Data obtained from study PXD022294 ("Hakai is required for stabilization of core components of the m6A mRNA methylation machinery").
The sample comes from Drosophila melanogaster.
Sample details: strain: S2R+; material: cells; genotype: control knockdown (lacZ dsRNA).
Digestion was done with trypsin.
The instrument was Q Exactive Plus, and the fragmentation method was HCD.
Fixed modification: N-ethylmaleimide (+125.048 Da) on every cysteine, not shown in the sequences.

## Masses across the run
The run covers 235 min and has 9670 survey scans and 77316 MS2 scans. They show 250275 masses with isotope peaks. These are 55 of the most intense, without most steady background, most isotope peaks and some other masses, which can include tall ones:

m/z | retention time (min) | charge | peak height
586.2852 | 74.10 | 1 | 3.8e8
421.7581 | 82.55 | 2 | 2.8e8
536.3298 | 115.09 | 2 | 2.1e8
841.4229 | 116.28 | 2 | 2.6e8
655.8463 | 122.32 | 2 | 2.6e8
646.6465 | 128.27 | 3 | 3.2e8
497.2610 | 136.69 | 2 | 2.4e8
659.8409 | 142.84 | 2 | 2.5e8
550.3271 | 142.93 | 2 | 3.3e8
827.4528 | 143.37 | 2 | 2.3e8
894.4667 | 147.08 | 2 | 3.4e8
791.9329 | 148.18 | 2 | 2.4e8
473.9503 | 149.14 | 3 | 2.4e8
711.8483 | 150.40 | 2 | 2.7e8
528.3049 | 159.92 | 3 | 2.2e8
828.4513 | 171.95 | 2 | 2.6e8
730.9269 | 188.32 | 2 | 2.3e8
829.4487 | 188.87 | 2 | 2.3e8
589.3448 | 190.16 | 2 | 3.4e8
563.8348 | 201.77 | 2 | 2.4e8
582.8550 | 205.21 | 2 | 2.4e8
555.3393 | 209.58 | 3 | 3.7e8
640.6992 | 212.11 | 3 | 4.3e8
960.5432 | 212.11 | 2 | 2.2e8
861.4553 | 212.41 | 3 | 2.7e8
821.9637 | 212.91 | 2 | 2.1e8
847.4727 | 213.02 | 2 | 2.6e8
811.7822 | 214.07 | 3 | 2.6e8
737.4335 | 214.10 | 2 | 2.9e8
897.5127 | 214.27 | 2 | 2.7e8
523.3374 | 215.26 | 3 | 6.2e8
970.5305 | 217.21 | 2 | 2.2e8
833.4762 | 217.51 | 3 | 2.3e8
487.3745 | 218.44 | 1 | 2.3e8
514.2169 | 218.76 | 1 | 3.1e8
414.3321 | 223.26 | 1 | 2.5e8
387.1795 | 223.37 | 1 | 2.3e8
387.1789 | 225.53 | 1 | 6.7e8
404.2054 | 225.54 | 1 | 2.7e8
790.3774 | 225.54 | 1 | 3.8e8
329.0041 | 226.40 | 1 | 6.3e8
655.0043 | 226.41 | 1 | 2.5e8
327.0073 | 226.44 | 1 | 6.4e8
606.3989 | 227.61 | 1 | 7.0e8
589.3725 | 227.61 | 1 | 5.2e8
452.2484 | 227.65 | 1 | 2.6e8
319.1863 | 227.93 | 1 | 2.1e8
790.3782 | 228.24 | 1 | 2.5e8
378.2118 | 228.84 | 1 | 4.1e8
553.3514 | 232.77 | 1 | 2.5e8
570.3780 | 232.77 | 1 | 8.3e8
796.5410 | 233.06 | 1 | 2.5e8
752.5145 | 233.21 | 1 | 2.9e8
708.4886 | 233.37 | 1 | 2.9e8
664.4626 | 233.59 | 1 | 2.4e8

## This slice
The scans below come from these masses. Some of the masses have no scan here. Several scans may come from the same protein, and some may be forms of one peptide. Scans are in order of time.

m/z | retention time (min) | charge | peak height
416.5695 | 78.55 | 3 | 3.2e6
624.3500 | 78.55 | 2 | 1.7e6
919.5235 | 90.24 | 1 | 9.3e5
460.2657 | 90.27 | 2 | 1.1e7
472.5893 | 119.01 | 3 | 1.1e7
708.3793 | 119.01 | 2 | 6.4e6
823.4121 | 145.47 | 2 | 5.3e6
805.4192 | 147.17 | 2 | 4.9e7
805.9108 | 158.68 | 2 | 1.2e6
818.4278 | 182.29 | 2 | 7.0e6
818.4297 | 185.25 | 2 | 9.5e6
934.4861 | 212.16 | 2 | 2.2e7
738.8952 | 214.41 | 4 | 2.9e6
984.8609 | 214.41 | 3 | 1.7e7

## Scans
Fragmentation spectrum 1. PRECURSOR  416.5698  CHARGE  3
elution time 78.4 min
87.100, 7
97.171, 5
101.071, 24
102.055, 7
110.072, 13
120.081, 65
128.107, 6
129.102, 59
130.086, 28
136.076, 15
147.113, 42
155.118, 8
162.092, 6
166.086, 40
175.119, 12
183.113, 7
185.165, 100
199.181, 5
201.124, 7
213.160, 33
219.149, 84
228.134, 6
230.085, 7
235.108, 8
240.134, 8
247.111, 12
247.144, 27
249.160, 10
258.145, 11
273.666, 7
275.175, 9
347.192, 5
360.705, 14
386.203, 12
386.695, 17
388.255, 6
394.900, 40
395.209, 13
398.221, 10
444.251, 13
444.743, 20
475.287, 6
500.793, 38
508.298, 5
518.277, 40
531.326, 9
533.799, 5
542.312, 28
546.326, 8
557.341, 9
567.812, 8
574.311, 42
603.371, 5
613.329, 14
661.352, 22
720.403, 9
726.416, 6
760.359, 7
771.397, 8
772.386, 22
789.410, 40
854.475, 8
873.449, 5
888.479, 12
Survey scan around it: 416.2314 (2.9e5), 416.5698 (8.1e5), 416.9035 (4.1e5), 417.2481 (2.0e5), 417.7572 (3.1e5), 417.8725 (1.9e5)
Interpretation: LVFVQDAKAEK
How sure: 0.99
Close rivals: none
From: Fatty acid synthase (FASN1, B7Z001)
Peak assignments: 101.071 (Q immonium), 102.055 (E immonium), 120.081 (F immonium), 129.102 (y1-H2O+), 130.086 (y1-NH3+), 147.113 (y1+), 185.165 (a2+), 213.160 (b2+), 219.149 (internal-VF-CO), 228.134 (internal-VQ), 247.144 (internal-VF), 258.145 (y2-H2O+), 273.666 (y5++), 347.192 (y3+), 386.203 (y7-H2O++), 386.695 (y7-NH3++), 395.209 (y7++), 444.743 (y8++), 475.287 (y4+), 518.277 (y9++), 546.326 (y5+), 567.812 (y10++), 661.352 (y6+), 771.397 (y7-H2O+), 772.386 (y7-NH3+), 789.410 (y7+), 888.479 (y8+)

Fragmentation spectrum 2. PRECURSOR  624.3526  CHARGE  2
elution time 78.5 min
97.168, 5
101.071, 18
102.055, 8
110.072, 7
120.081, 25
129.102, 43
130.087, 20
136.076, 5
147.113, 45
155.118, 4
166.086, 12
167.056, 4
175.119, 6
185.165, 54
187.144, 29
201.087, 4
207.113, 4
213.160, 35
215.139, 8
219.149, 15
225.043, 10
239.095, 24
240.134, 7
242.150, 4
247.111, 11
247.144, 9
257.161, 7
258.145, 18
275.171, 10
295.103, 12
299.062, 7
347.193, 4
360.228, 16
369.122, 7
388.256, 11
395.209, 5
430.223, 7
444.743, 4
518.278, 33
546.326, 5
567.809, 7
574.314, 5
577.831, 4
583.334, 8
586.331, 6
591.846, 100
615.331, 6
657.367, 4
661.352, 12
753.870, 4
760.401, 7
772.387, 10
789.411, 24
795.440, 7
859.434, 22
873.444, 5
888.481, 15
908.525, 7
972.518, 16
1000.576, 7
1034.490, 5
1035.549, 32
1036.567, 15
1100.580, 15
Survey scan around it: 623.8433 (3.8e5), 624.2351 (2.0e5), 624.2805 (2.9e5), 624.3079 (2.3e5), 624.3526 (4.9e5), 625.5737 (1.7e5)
The same neutral mass as scan 1, at another charge and at about the same time. The peaks in common include that scan's y5+, y6+, y7+, y7++, y8+, y8++, y9++ and y10++.
Interpretation: LVFVQDAKAEK
How sure: 0.99
Close rivals: none
From: Fatty acid synthase (FASN1, B7Z001)
Peak assignments: 101.071 (Q immonium), 102.055 (E immonium), 120.081 (F immonium), 129.102 (y1-H2O+), 130.087 (y1-NH3+), 147.113 (y1+), 185.165 (a2+), 201.087 (internal-AE), 213.160 (b2+), 219.149 (internal-VF-CO), 247.144 (internal-VF), 258.145 (y2-H2O+), 347.193 (y3+), 360.228 (b3+), 395.209 (y7++), 444.743 (y8++), 518.278 (y9++), 546.326 (y5+), 567.809 (y10++), 661.352 (y6+), 772.387 (y7-NH3+), 789.411 (y7+), 888.481 (y8+), 1035.549 (y9+)

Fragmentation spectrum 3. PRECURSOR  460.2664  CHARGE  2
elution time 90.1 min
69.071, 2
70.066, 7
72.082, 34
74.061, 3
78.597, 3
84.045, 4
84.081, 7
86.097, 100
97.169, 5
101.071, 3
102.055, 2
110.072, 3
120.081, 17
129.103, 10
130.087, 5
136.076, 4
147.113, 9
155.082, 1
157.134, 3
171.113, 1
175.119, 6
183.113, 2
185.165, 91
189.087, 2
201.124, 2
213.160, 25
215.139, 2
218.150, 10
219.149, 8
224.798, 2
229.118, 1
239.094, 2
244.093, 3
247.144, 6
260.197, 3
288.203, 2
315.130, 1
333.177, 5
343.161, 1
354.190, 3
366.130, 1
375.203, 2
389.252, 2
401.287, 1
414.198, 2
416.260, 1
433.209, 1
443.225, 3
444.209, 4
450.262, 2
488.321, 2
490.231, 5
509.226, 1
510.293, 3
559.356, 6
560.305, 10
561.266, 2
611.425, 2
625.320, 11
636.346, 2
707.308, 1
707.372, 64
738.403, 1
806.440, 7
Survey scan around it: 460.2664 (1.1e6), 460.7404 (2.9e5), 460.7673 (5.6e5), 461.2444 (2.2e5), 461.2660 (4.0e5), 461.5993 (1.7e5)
Relative to scan 1, this peptide measures about 328.17 Da lighter. The peaks in common include that scan's b2+ and y1+. Moved by the same mass, divided by the ion's charge: that scan's y5+ to 218.150 (y2+ here), y6+ to 333.177 (y3+ here), y8+ to 560.305 (y5+ here), y9++ to 354.190 (y6++ here).
Interpretation: LVFVQDAK
How sure: 0.99
Close rivals: none
From: Fatty acid synthase (FASN1, B7Z001)
Peak assignments: 72.082 (V immonium), 84.045 (Q-NH3 immonium), 84.081 (K-NH3 immonium), 86.097 (L/I immonium), 101.071 (Q immonium), 120.081 (F immonium), 129.103 (y1-H2O+), 130.087 (y1-NH3+), 147.113 (y1+), 185.165 (a2+), 201.124 (y2-NH3+), 213.160 (b2+), 218.150 (y2+), 219.149 (internal-VF-CO), 244.093 (internal-QD), 247.144 (internal-VF), 315.130 (internal-QDA), 333.177 (y3+), 343.161 (internal-VQD), 354.190 (y6++), 375.203 (internal-FVQ), 414.198 (internal-VQDA), 443.225 (y4-H2O+), 444.209 (y4-NH3+), 490.231 (internal-FVQD), 560.305 (y5+), 707.372 (y6+), 806.440 (y7+)

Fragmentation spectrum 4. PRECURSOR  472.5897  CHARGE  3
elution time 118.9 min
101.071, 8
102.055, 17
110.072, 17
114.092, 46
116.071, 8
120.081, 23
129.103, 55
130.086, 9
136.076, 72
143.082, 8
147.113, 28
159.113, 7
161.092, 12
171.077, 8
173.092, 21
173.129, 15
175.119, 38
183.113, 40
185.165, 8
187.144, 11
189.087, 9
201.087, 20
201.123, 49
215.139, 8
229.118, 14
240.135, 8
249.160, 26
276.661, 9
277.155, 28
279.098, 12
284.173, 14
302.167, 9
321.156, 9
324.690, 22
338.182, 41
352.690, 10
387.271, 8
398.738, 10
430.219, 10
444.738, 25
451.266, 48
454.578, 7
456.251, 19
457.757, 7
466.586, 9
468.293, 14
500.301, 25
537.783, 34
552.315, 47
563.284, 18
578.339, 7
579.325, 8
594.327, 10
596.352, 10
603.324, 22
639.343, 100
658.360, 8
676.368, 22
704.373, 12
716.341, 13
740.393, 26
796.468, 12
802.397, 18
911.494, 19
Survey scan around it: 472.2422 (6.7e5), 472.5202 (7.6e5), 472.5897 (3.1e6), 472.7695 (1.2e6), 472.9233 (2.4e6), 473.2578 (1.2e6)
Interpretation: AEKFSLTSTLYR
How sure: 0.99
Close rivals: none
From: Fatty acid synthase (FASN1, B7Z001)
Peak assignments: 102.055 (E immonium), 120.081 (F immonium), 136.076 (Y immonium), 173.092 (a2+), 175.119 (y1+), 201.087 (b2+), 276.661 (y4++), 321.156 (y2-NH3+), 338.182 (y2+), 451.266 (y3+), 466.586 (p-H2O+++), 552.315 (y4+), 563.284 (b5+), 639.343 (y5+), 658.360 (b6-H2O+), 676.368 (b6+), 740.393 (y6+)
Probably mixed in: EVLYDSLQLAHK/3 at m/z 472.59, with 147.113 (y1+), 229.118 (b2+), 284.173 (y2+), 468.293 (y4+), 596.352 (y5+), 796.468 (y7+), 911.494 (y8+)

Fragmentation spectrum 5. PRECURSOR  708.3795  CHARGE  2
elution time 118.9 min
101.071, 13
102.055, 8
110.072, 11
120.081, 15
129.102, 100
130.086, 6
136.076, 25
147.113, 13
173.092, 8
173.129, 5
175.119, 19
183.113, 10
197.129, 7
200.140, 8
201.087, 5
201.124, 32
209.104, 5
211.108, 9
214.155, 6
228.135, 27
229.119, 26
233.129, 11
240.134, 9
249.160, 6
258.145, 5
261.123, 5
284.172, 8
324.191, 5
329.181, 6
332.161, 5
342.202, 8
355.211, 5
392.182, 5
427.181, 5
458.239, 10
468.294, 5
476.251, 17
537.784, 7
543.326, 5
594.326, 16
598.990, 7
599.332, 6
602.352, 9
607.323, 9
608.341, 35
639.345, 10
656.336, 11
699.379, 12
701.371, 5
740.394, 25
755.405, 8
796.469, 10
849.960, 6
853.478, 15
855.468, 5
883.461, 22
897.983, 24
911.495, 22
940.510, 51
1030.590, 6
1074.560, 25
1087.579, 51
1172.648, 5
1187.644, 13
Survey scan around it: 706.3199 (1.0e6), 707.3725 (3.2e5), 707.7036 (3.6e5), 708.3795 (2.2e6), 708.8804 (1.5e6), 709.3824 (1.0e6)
The same neutral mass as scan 4, in a different charge state and at about the same time. Shared peaks include that scan's b2+, y1+, y5+ and y6+.
Interpretation: AEKFSLTSTLYR
How sure: 0.98
Close rivals: none
From: Fatty acid synthase (FASN1, B7Z001)
Peak assignments: 102.055 (E immonium), 120.081 (F immonium), 136.076 (Y immonium), 173.092 (a2+), 175.119 (y1+), 201.087 (b2+), 329.181 (b3+), 458.239 (b4-H2O+), 476.251 (b4+), 599.332 (y10-H2O++), 608.341 (y10++), 639.345 (y5+), 699.379 (p-H2O++), 740.394 (y6+), 853.478 (y7+), 940.510 (y8+), 1087.579 (y9+)
Probably mixed in: EVLYDSLQLAHK/2 at m/z 708.38, with 147.113 (y1+), 229.119 (b2+), 284.172 (y2+), 342.202 (b3+), 355.211 (y3+), 468.294 (y4+), 796.469 (y7+), 911.495 (y8+), 1074.560 (y9+), 1187.644 (y10+)

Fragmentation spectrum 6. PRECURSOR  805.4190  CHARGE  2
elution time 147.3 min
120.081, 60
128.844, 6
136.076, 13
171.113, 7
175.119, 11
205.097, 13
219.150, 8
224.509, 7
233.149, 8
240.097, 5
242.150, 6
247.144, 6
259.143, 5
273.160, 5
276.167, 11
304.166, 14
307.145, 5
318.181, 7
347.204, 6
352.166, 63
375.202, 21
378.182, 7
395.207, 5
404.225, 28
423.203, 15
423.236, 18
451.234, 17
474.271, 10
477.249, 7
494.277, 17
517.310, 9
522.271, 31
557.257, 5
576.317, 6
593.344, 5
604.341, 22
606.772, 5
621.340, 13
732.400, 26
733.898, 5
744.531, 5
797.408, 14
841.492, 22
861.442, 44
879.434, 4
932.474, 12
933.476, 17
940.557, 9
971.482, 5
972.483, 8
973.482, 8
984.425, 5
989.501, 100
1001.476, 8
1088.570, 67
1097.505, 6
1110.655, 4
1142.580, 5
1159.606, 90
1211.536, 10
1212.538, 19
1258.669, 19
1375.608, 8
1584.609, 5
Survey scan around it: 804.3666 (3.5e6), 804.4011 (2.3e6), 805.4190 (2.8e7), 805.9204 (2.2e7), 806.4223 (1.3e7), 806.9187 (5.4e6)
Interpretation: FGFVAVQEQSLGATR
How sure: 0.99
Close rivals: none
From: Fatty acid synthase (FASN1, B7Z001)
Peak assignments: 120.081 (F immonium), 171.113 (internal-VA), 175.119 (y1+), 205.097 (b2+), 219.150 (internal-FV-CO), 242.150 (internal-LGA), 247.144 (internal-FV), 259.143 (y2-NH3+), 276.167 (y2+), 304.166 (internal-GFV), 318.181 (internal-FVA), 347.204 (y3+), 352.166 (b3+), 375.202 (internal-GFVA), 404.225 (y4+), 423.236 (a4+), 451.234 (b4+), 494.277 (a5+), 517.310 (y5+), 522.271 (b5+), 593.344 (a6+), 604.341 (y6+), 621.340 (b6+), 732.400 (y7+), 861.442 (y8+), 971.482 (y9-H2O+), 972.483 (y9-NH3+), 973.482 (y9-NH3+ 13C), 989.501 (y9+), 1088.570 (y10+), 1142.580 (y11-NH3+), 1159.606 (y11+), 1258.669 (y12+)

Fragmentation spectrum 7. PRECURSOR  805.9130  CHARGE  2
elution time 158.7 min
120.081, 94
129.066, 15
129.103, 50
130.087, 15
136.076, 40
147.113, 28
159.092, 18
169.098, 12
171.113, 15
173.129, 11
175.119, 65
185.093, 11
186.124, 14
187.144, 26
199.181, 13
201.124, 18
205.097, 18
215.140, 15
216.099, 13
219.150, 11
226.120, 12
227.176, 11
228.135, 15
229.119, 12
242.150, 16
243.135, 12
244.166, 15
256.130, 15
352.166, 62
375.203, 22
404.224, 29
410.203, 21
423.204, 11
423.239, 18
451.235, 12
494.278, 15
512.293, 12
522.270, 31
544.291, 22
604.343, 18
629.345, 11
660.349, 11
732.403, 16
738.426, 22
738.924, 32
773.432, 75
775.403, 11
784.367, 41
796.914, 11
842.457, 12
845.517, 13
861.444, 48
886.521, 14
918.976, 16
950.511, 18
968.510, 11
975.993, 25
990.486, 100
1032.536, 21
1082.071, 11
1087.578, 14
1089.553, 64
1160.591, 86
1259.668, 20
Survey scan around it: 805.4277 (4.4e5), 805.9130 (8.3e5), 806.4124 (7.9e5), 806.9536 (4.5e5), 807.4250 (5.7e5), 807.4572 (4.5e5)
Compared with scan 6, this peptide measures about 0.99 Da heavier. Shared peaks include scan 6's b3+, b4+, b5+, y1+, y4+, y6+, y7+ and y8+. Shifted by that mass: that scan's y9+ to 990.486, y10+ to 1089.553, y11+ to 1160.591, y12+ to 1259.668.
Interpretation: FGFVAVQ[+0.9840]EQSLGATR
How sure: 0.99
Close rivals: none
From: Fatty acid synthase (FASN1, B7Z001)
Peak assignments: 120.081 (F immonium), 129.066 (internal-GA), 171.113 (internal-VA), 173.129 (internal-SL-CO), 175.119 (y1+), 201.124 (internal-SL), 205.097 (b2+), 216.099 (internal-QS), 229.119 (internal-VQ[+0.9840]), 242.150 (internal-LGA), 352.166 (b3+), 375.203 (internal-GFVA), 404.224 (y4+), 423.239 (a4+), 451.235 (b4+), 494.278 (a5+), 522.270 (b5+), 604.343 (y6+), 732.403 (y7+), 796.914 (p-H2O++), 861.444 (y8+), 990.486 (y9+), 1089.553 (y10+), 1160.591 (y11+), 1259.668 (y12+)

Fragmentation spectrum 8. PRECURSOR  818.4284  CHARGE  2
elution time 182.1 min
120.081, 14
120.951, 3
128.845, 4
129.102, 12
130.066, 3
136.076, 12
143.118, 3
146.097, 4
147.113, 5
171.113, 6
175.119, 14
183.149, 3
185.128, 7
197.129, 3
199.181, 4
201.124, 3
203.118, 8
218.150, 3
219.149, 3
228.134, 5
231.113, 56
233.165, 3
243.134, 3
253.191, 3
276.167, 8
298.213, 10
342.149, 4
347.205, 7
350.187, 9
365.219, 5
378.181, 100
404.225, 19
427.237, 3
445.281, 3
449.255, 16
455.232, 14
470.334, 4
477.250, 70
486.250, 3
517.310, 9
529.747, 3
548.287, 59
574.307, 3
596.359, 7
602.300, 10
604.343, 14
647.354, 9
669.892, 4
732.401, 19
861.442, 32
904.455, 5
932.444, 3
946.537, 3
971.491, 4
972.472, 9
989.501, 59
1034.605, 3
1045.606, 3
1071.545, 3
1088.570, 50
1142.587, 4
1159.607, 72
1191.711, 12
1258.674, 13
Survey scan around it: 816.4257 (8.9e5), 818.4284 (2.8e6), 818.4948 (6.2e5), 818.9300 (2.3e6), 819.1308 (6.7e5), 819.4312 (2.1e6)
Relative to scan 6, the neutral mass is about 26.02 Da heavier. The peaks in common include scan 6's y5+, y6+, y7+, y8+, y9+, y10+, y11+ and y12+. Moved by the same mass: that scan's b2+ to 231.113, b3+ to 378.181, b4+ to 477.250, b5+ to 548.287, b6+ to 647.354.
Interpretation: [+26.0157]-FGFVAVQEQSLGATR
How sure: 0.90
Close rivals: none
From: Fatty acid synthase (FASN1, B7Z001)
Peak assignments: 120.081 (F immonium), 143.118 (internal-VA-CO), 146.097 (a1+), 171.113 (internal-VA), 175.119 (y1+), 201.124 (internal-SL), 203.118 (a2+), 228.134 (internal-VQ), 231.113 (b2+), 276.167 (y2+), 347.205 (y3+), 350.187 (a3+), 378.181 (b3+), 404.225 (y4+), 449.255 (a4+), 477.250 (b4+), 486.250 (y9-H2O++), 517.310 (y5+), 548.287 (b5+), 604.343 (y6+), 647.354 (b6+), 732.401 (y7+), 861.442 (y8+), 904.455 (b8+), 971.491 (y9-H2O+), 972.472 (y9-NH3+), 989.501 (y9+), 1071.545 (y10-NH3+), 1088.570 (y10+), 1142.587 (y11-NH3+), 1159.607 (y11+), 1258.674 (y12+)

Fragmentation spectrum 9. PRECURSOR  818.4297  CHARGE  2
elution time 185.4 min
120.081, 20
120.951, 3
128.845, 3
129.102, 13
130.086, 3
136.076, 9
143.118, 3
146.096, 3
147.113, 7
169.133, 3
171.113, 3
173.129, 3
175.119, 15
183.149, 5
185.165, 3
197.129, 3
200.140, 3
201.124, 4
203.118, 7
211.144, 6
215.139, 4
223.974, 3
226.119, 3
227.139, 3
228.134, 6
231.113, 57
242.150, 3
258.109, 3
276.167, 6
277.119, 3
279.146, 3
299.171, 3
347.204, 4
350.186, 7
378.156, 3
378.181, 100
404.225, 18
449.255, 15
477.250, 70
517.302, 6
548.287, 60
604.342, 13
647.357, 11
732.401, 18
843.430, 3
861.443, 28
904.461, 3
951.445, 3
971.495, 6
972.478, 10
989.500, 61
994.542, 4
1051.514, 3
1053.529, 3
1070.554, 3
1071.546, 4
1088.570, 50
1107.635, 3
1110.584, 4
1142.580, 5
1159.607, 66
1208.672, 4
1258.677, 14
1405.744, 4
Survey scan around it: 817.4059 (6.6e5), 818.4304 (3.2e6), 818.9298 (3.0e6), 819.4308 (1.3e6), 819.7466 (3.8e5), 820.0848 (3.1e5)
The same precursor as scan 8, but 3 min later. Shared peaks include scan 8's y4+, y6+, y7+, y8+, y9+, y10+, y11+ and y12+.
Interpretation: [+26.0157]-FGFVAVQEQSLGATR
How sure: 0.90
Close rivals: none
From: Fatty acid synthase (FASN1, B7Z001)
Peak assignments: 120.081 (F immonium), 143.118 (internal-VA-CO), 146.096 (a1+), 171.113 (internal-VA), 173.129 (internal-SL-CO), 175.119 (y1+), 200.140 (internal-VQ-CO), 201.124 (internal-SL), 203.118 (a2+), 228.134 (internal-VQ), 231.113 (b2+), 242.150 (internal-LGA), 258.109 (internal-QE), 276.167 (y2+), 299.171 (internal-AVQ), 347.204 (y3+), 350.186 (a3+), 378.181 (b3+), 404.225 (y4+), 449.255 (a4+), 477.250 (b4+), 548.287 (b5+), 604.342 (y6+), 647.357 (b6+), 732.401 (y7+), 843.430 (y8-H2O+), 861.443 (y8+), 904.461 (b8+), 971.495 (y9-H2O+), 972.478 (y9-NH3+), 989.500 (y9+), 1070.554 (y10-H2O+), 1071.546 (y10-NH3+), 1088.570 (y10+), 1142.580 (y11-NH3+), 1159.607 (y11+), 1258.677 (y12+), 1405.744 (y13+)

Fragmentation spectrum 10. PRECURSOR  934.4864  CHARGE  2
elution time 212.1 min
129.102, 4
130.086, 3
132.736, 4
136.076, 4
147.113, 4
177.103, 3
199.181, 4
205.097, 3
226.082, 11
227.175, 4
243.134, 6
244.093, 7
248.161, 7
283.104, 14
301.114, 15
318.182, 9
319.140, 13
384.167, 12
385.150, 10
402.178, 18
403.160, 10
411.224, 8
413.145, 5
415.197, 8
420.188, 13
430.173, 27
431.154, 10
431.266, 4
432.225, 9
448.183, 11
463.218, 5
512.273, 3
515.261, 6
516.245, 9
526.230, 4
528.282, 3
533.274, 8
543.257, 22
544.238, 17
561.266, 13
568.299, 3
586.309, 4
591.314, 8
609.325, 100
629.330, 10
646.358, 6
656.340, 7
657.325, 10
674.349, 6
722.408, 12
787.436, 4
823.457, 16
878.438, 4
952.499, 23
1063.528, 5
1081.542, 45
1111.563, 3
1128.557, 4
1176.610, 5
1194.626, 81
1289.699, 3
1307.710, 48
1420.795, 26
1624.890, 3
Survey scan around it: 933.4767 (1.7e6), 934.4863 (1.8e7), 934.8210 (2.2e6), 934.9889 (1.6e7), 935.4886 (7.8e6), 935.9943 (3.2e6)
Interpretation: ENGFLILEETLPTYTK
How sure: 0.99
Close rivals: none
From: Fatty acid synthase (FASN1, B7Z001)
Peak assignments: 129.102 (y1-H2O+), 130.086 (y1-NH3+), 136.076 (Y immonium), 147.113 (y1+), 177.103 (internal-GF-CO), 199.181 (internal-LI-CO), 205.097 (internal-GF), 226.082 (b2-H2O+), 227.175 (internal-LI), 243.134 (internal-LE), 244.093 (b2+), 248.161 (y2+), 283.104 (b3-H2O+), 301.114 (b3+), 318.182 (internal-GFL), 319.140 (internal-NGF), 411.224 (y3+), 420.188 (a4+), 430.173 (b4-H2O+), 431.154 (b4-NH3+), 431.266 (internal-GFLI), 432.225 (internal-NGFL), 448.183 (b4+), 463.218 (internal-PTYT), 512.273 (y4+), 533.274 (a5+), 543.257 (b5-H2O+), 544.238 (b5-NH3+), 561.266 (b5+), 591.314 (y5-H2O+), 609.325 (y5+), 646.358 (a6+), 656.340 (b6-H2O+), 657.325 (b6-NH3+), 674.349 (b6+), 722.408 (y6+), 787.436 (b7+), 823.457 (y7+), 952.499 (y8+), 1063.528 (y9-H2O+), 1081.542 (y9+), 1128.557 (b10-H2O+), 1176.610 (y10-H2O+), 1194.626 (y10+), 1289.699 (y11-H2O+), 1307.710 (y11+), 1420.795 (y12+), 1624.890 (y14+)

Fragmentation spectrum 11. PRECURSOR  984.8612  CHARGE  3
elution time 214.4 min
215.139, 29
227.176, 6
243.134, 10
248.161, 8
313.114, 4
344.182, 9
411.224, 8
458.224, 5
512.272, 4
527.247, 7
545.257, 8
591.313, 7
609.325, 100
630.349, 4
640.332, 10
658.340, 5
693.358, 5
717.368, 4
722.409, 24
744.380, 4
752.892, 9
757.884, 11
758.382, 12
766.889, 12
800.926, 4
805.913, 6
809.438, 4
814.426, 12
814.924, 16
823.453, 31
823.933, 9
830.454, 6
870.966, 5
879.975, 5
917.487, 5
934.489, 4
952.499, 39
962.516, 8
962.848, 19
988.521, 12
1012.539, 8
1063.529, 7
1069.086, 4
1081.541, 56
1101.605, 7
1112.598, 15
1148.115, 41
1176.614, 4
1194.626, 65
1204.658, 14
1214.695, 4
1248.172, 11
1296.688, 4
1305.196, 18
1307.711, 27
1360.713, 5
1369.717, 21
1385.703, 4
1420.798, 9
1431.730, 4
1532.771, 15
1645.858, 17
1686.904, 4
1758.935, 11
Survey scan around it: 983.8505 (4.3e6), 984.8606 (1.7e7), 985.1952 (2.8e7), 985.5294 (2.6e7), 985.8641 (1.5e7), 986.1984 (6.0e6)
Relative to scan 10, this peptide measures about 1084.60 Da heavier. Shared peaks include scan 10's y5+, y6+, y7+, y8+, y9+, y10+, y11+ and y12+. Shifted by that mass: scan 10's b3+ to 1385.703 (b13+ here), b4+ to 1532.771 (b14+ here), b5+ to 1645.858 (b15+ here), b6+ to 1758.935 (b16+ here).
Interpretation: TLENSIASIRENGFLILEETLPTYTK
How sure: 0.99
Close rivals: none
From: Fatty acid synthase (FASN1, B7Z001)
Peak assignments: 215.139 (b2+), 227.176 (internal-LI), 243.134 (internal-LE), 248.161 (y2+), 344.182 (b3+), 411.224 (y3+), 458.224 (b4+), 512.272 (y4+), 527.247 (b5-H2O+), 545.257 (b5+), 591.313 (y5-H2O+), 609.325 (y5+), 630.349 (a6+), 640.332 (b6-H2O+), 658.340 (b6+), 693.358 (b13++), 722.409 (y6+), 757.884 (b14-H2O++), 758.382 (b14-NH3++), 766.889 (b14++), 814.426 (b15-H2O++), 814.924 (b15-NH3++), 823.453 (y7+), 870.966 (b16-H2O++), 879.975 (b16++), 934.489 (y16++), 952.499 (y8+), 1012.539 (y17++), 1063.529 (y9-H2O+), 1069.086 (y18++), 1081.541 (y9+), 1112.598 (y19++), 1148.115 (y20++), 1176.614 (y10-H2O+), 1194.626 (y10+), 1204.658 (y21++), 1248.172 (y22++), 1296.688 (y23-NH3++), 1305.196 (y23++), 1307.711 (y11+), 1360.713 (y24-H2O++), 1369.717 (y24++), 1385.703 (b13+), 1420.798 (y12+), 1532.771 (b14+), 1645.858 (b15+), 1758.935 (b16+)

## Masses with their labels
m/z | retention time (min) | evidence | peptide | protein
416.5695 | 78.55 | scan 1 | LVFVQDAKAEK | FASN1
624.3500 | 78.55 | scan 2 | LVFVQDAKAEK | FASN1
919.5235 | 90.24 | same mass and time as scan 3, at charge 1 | LVFVQDAK | FASN1
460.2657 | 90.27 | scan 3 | LVFVQDAK | FASN1
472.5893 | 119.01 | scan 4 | AEKFSLTSTLYR | FASN1
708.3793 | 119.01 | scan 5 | AEKFSLTSTLYR | FASN1
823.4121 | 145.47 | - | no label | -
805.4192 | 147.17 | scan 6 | FGFVAVQEQSLGATR | FASN1
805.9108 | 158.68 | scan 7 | FGFVAVQ[+0.9840]EQSLGATR | FASN1
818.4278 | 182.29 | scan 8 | [+26.0157]-FGFVAVQEQSLGATR | FASN1
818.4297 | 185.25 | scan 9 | [+26.0157]-FGFVAVQEQSLGATR | FASN1
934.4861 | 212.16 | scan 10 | ENGFLILEETLPTYTK | FASN1
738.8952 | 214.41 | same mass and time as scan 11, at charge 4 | TLENSIASIRENGFLILEETLPTYTK | FASN1
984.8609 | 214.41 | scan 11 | TLENSIASIRENGFLILEETLPTYTK | FASN1

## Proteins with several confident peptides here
- Scans 1, 2, 3, 4, 5, 6, 7, 8, 9, 10 and 11: 6 peptides of Fatty acid synthase (FASN1, B7Z001). These scans cover residues 1379-1404, 1413-1427 and 1503-1522 of its 2540 residues.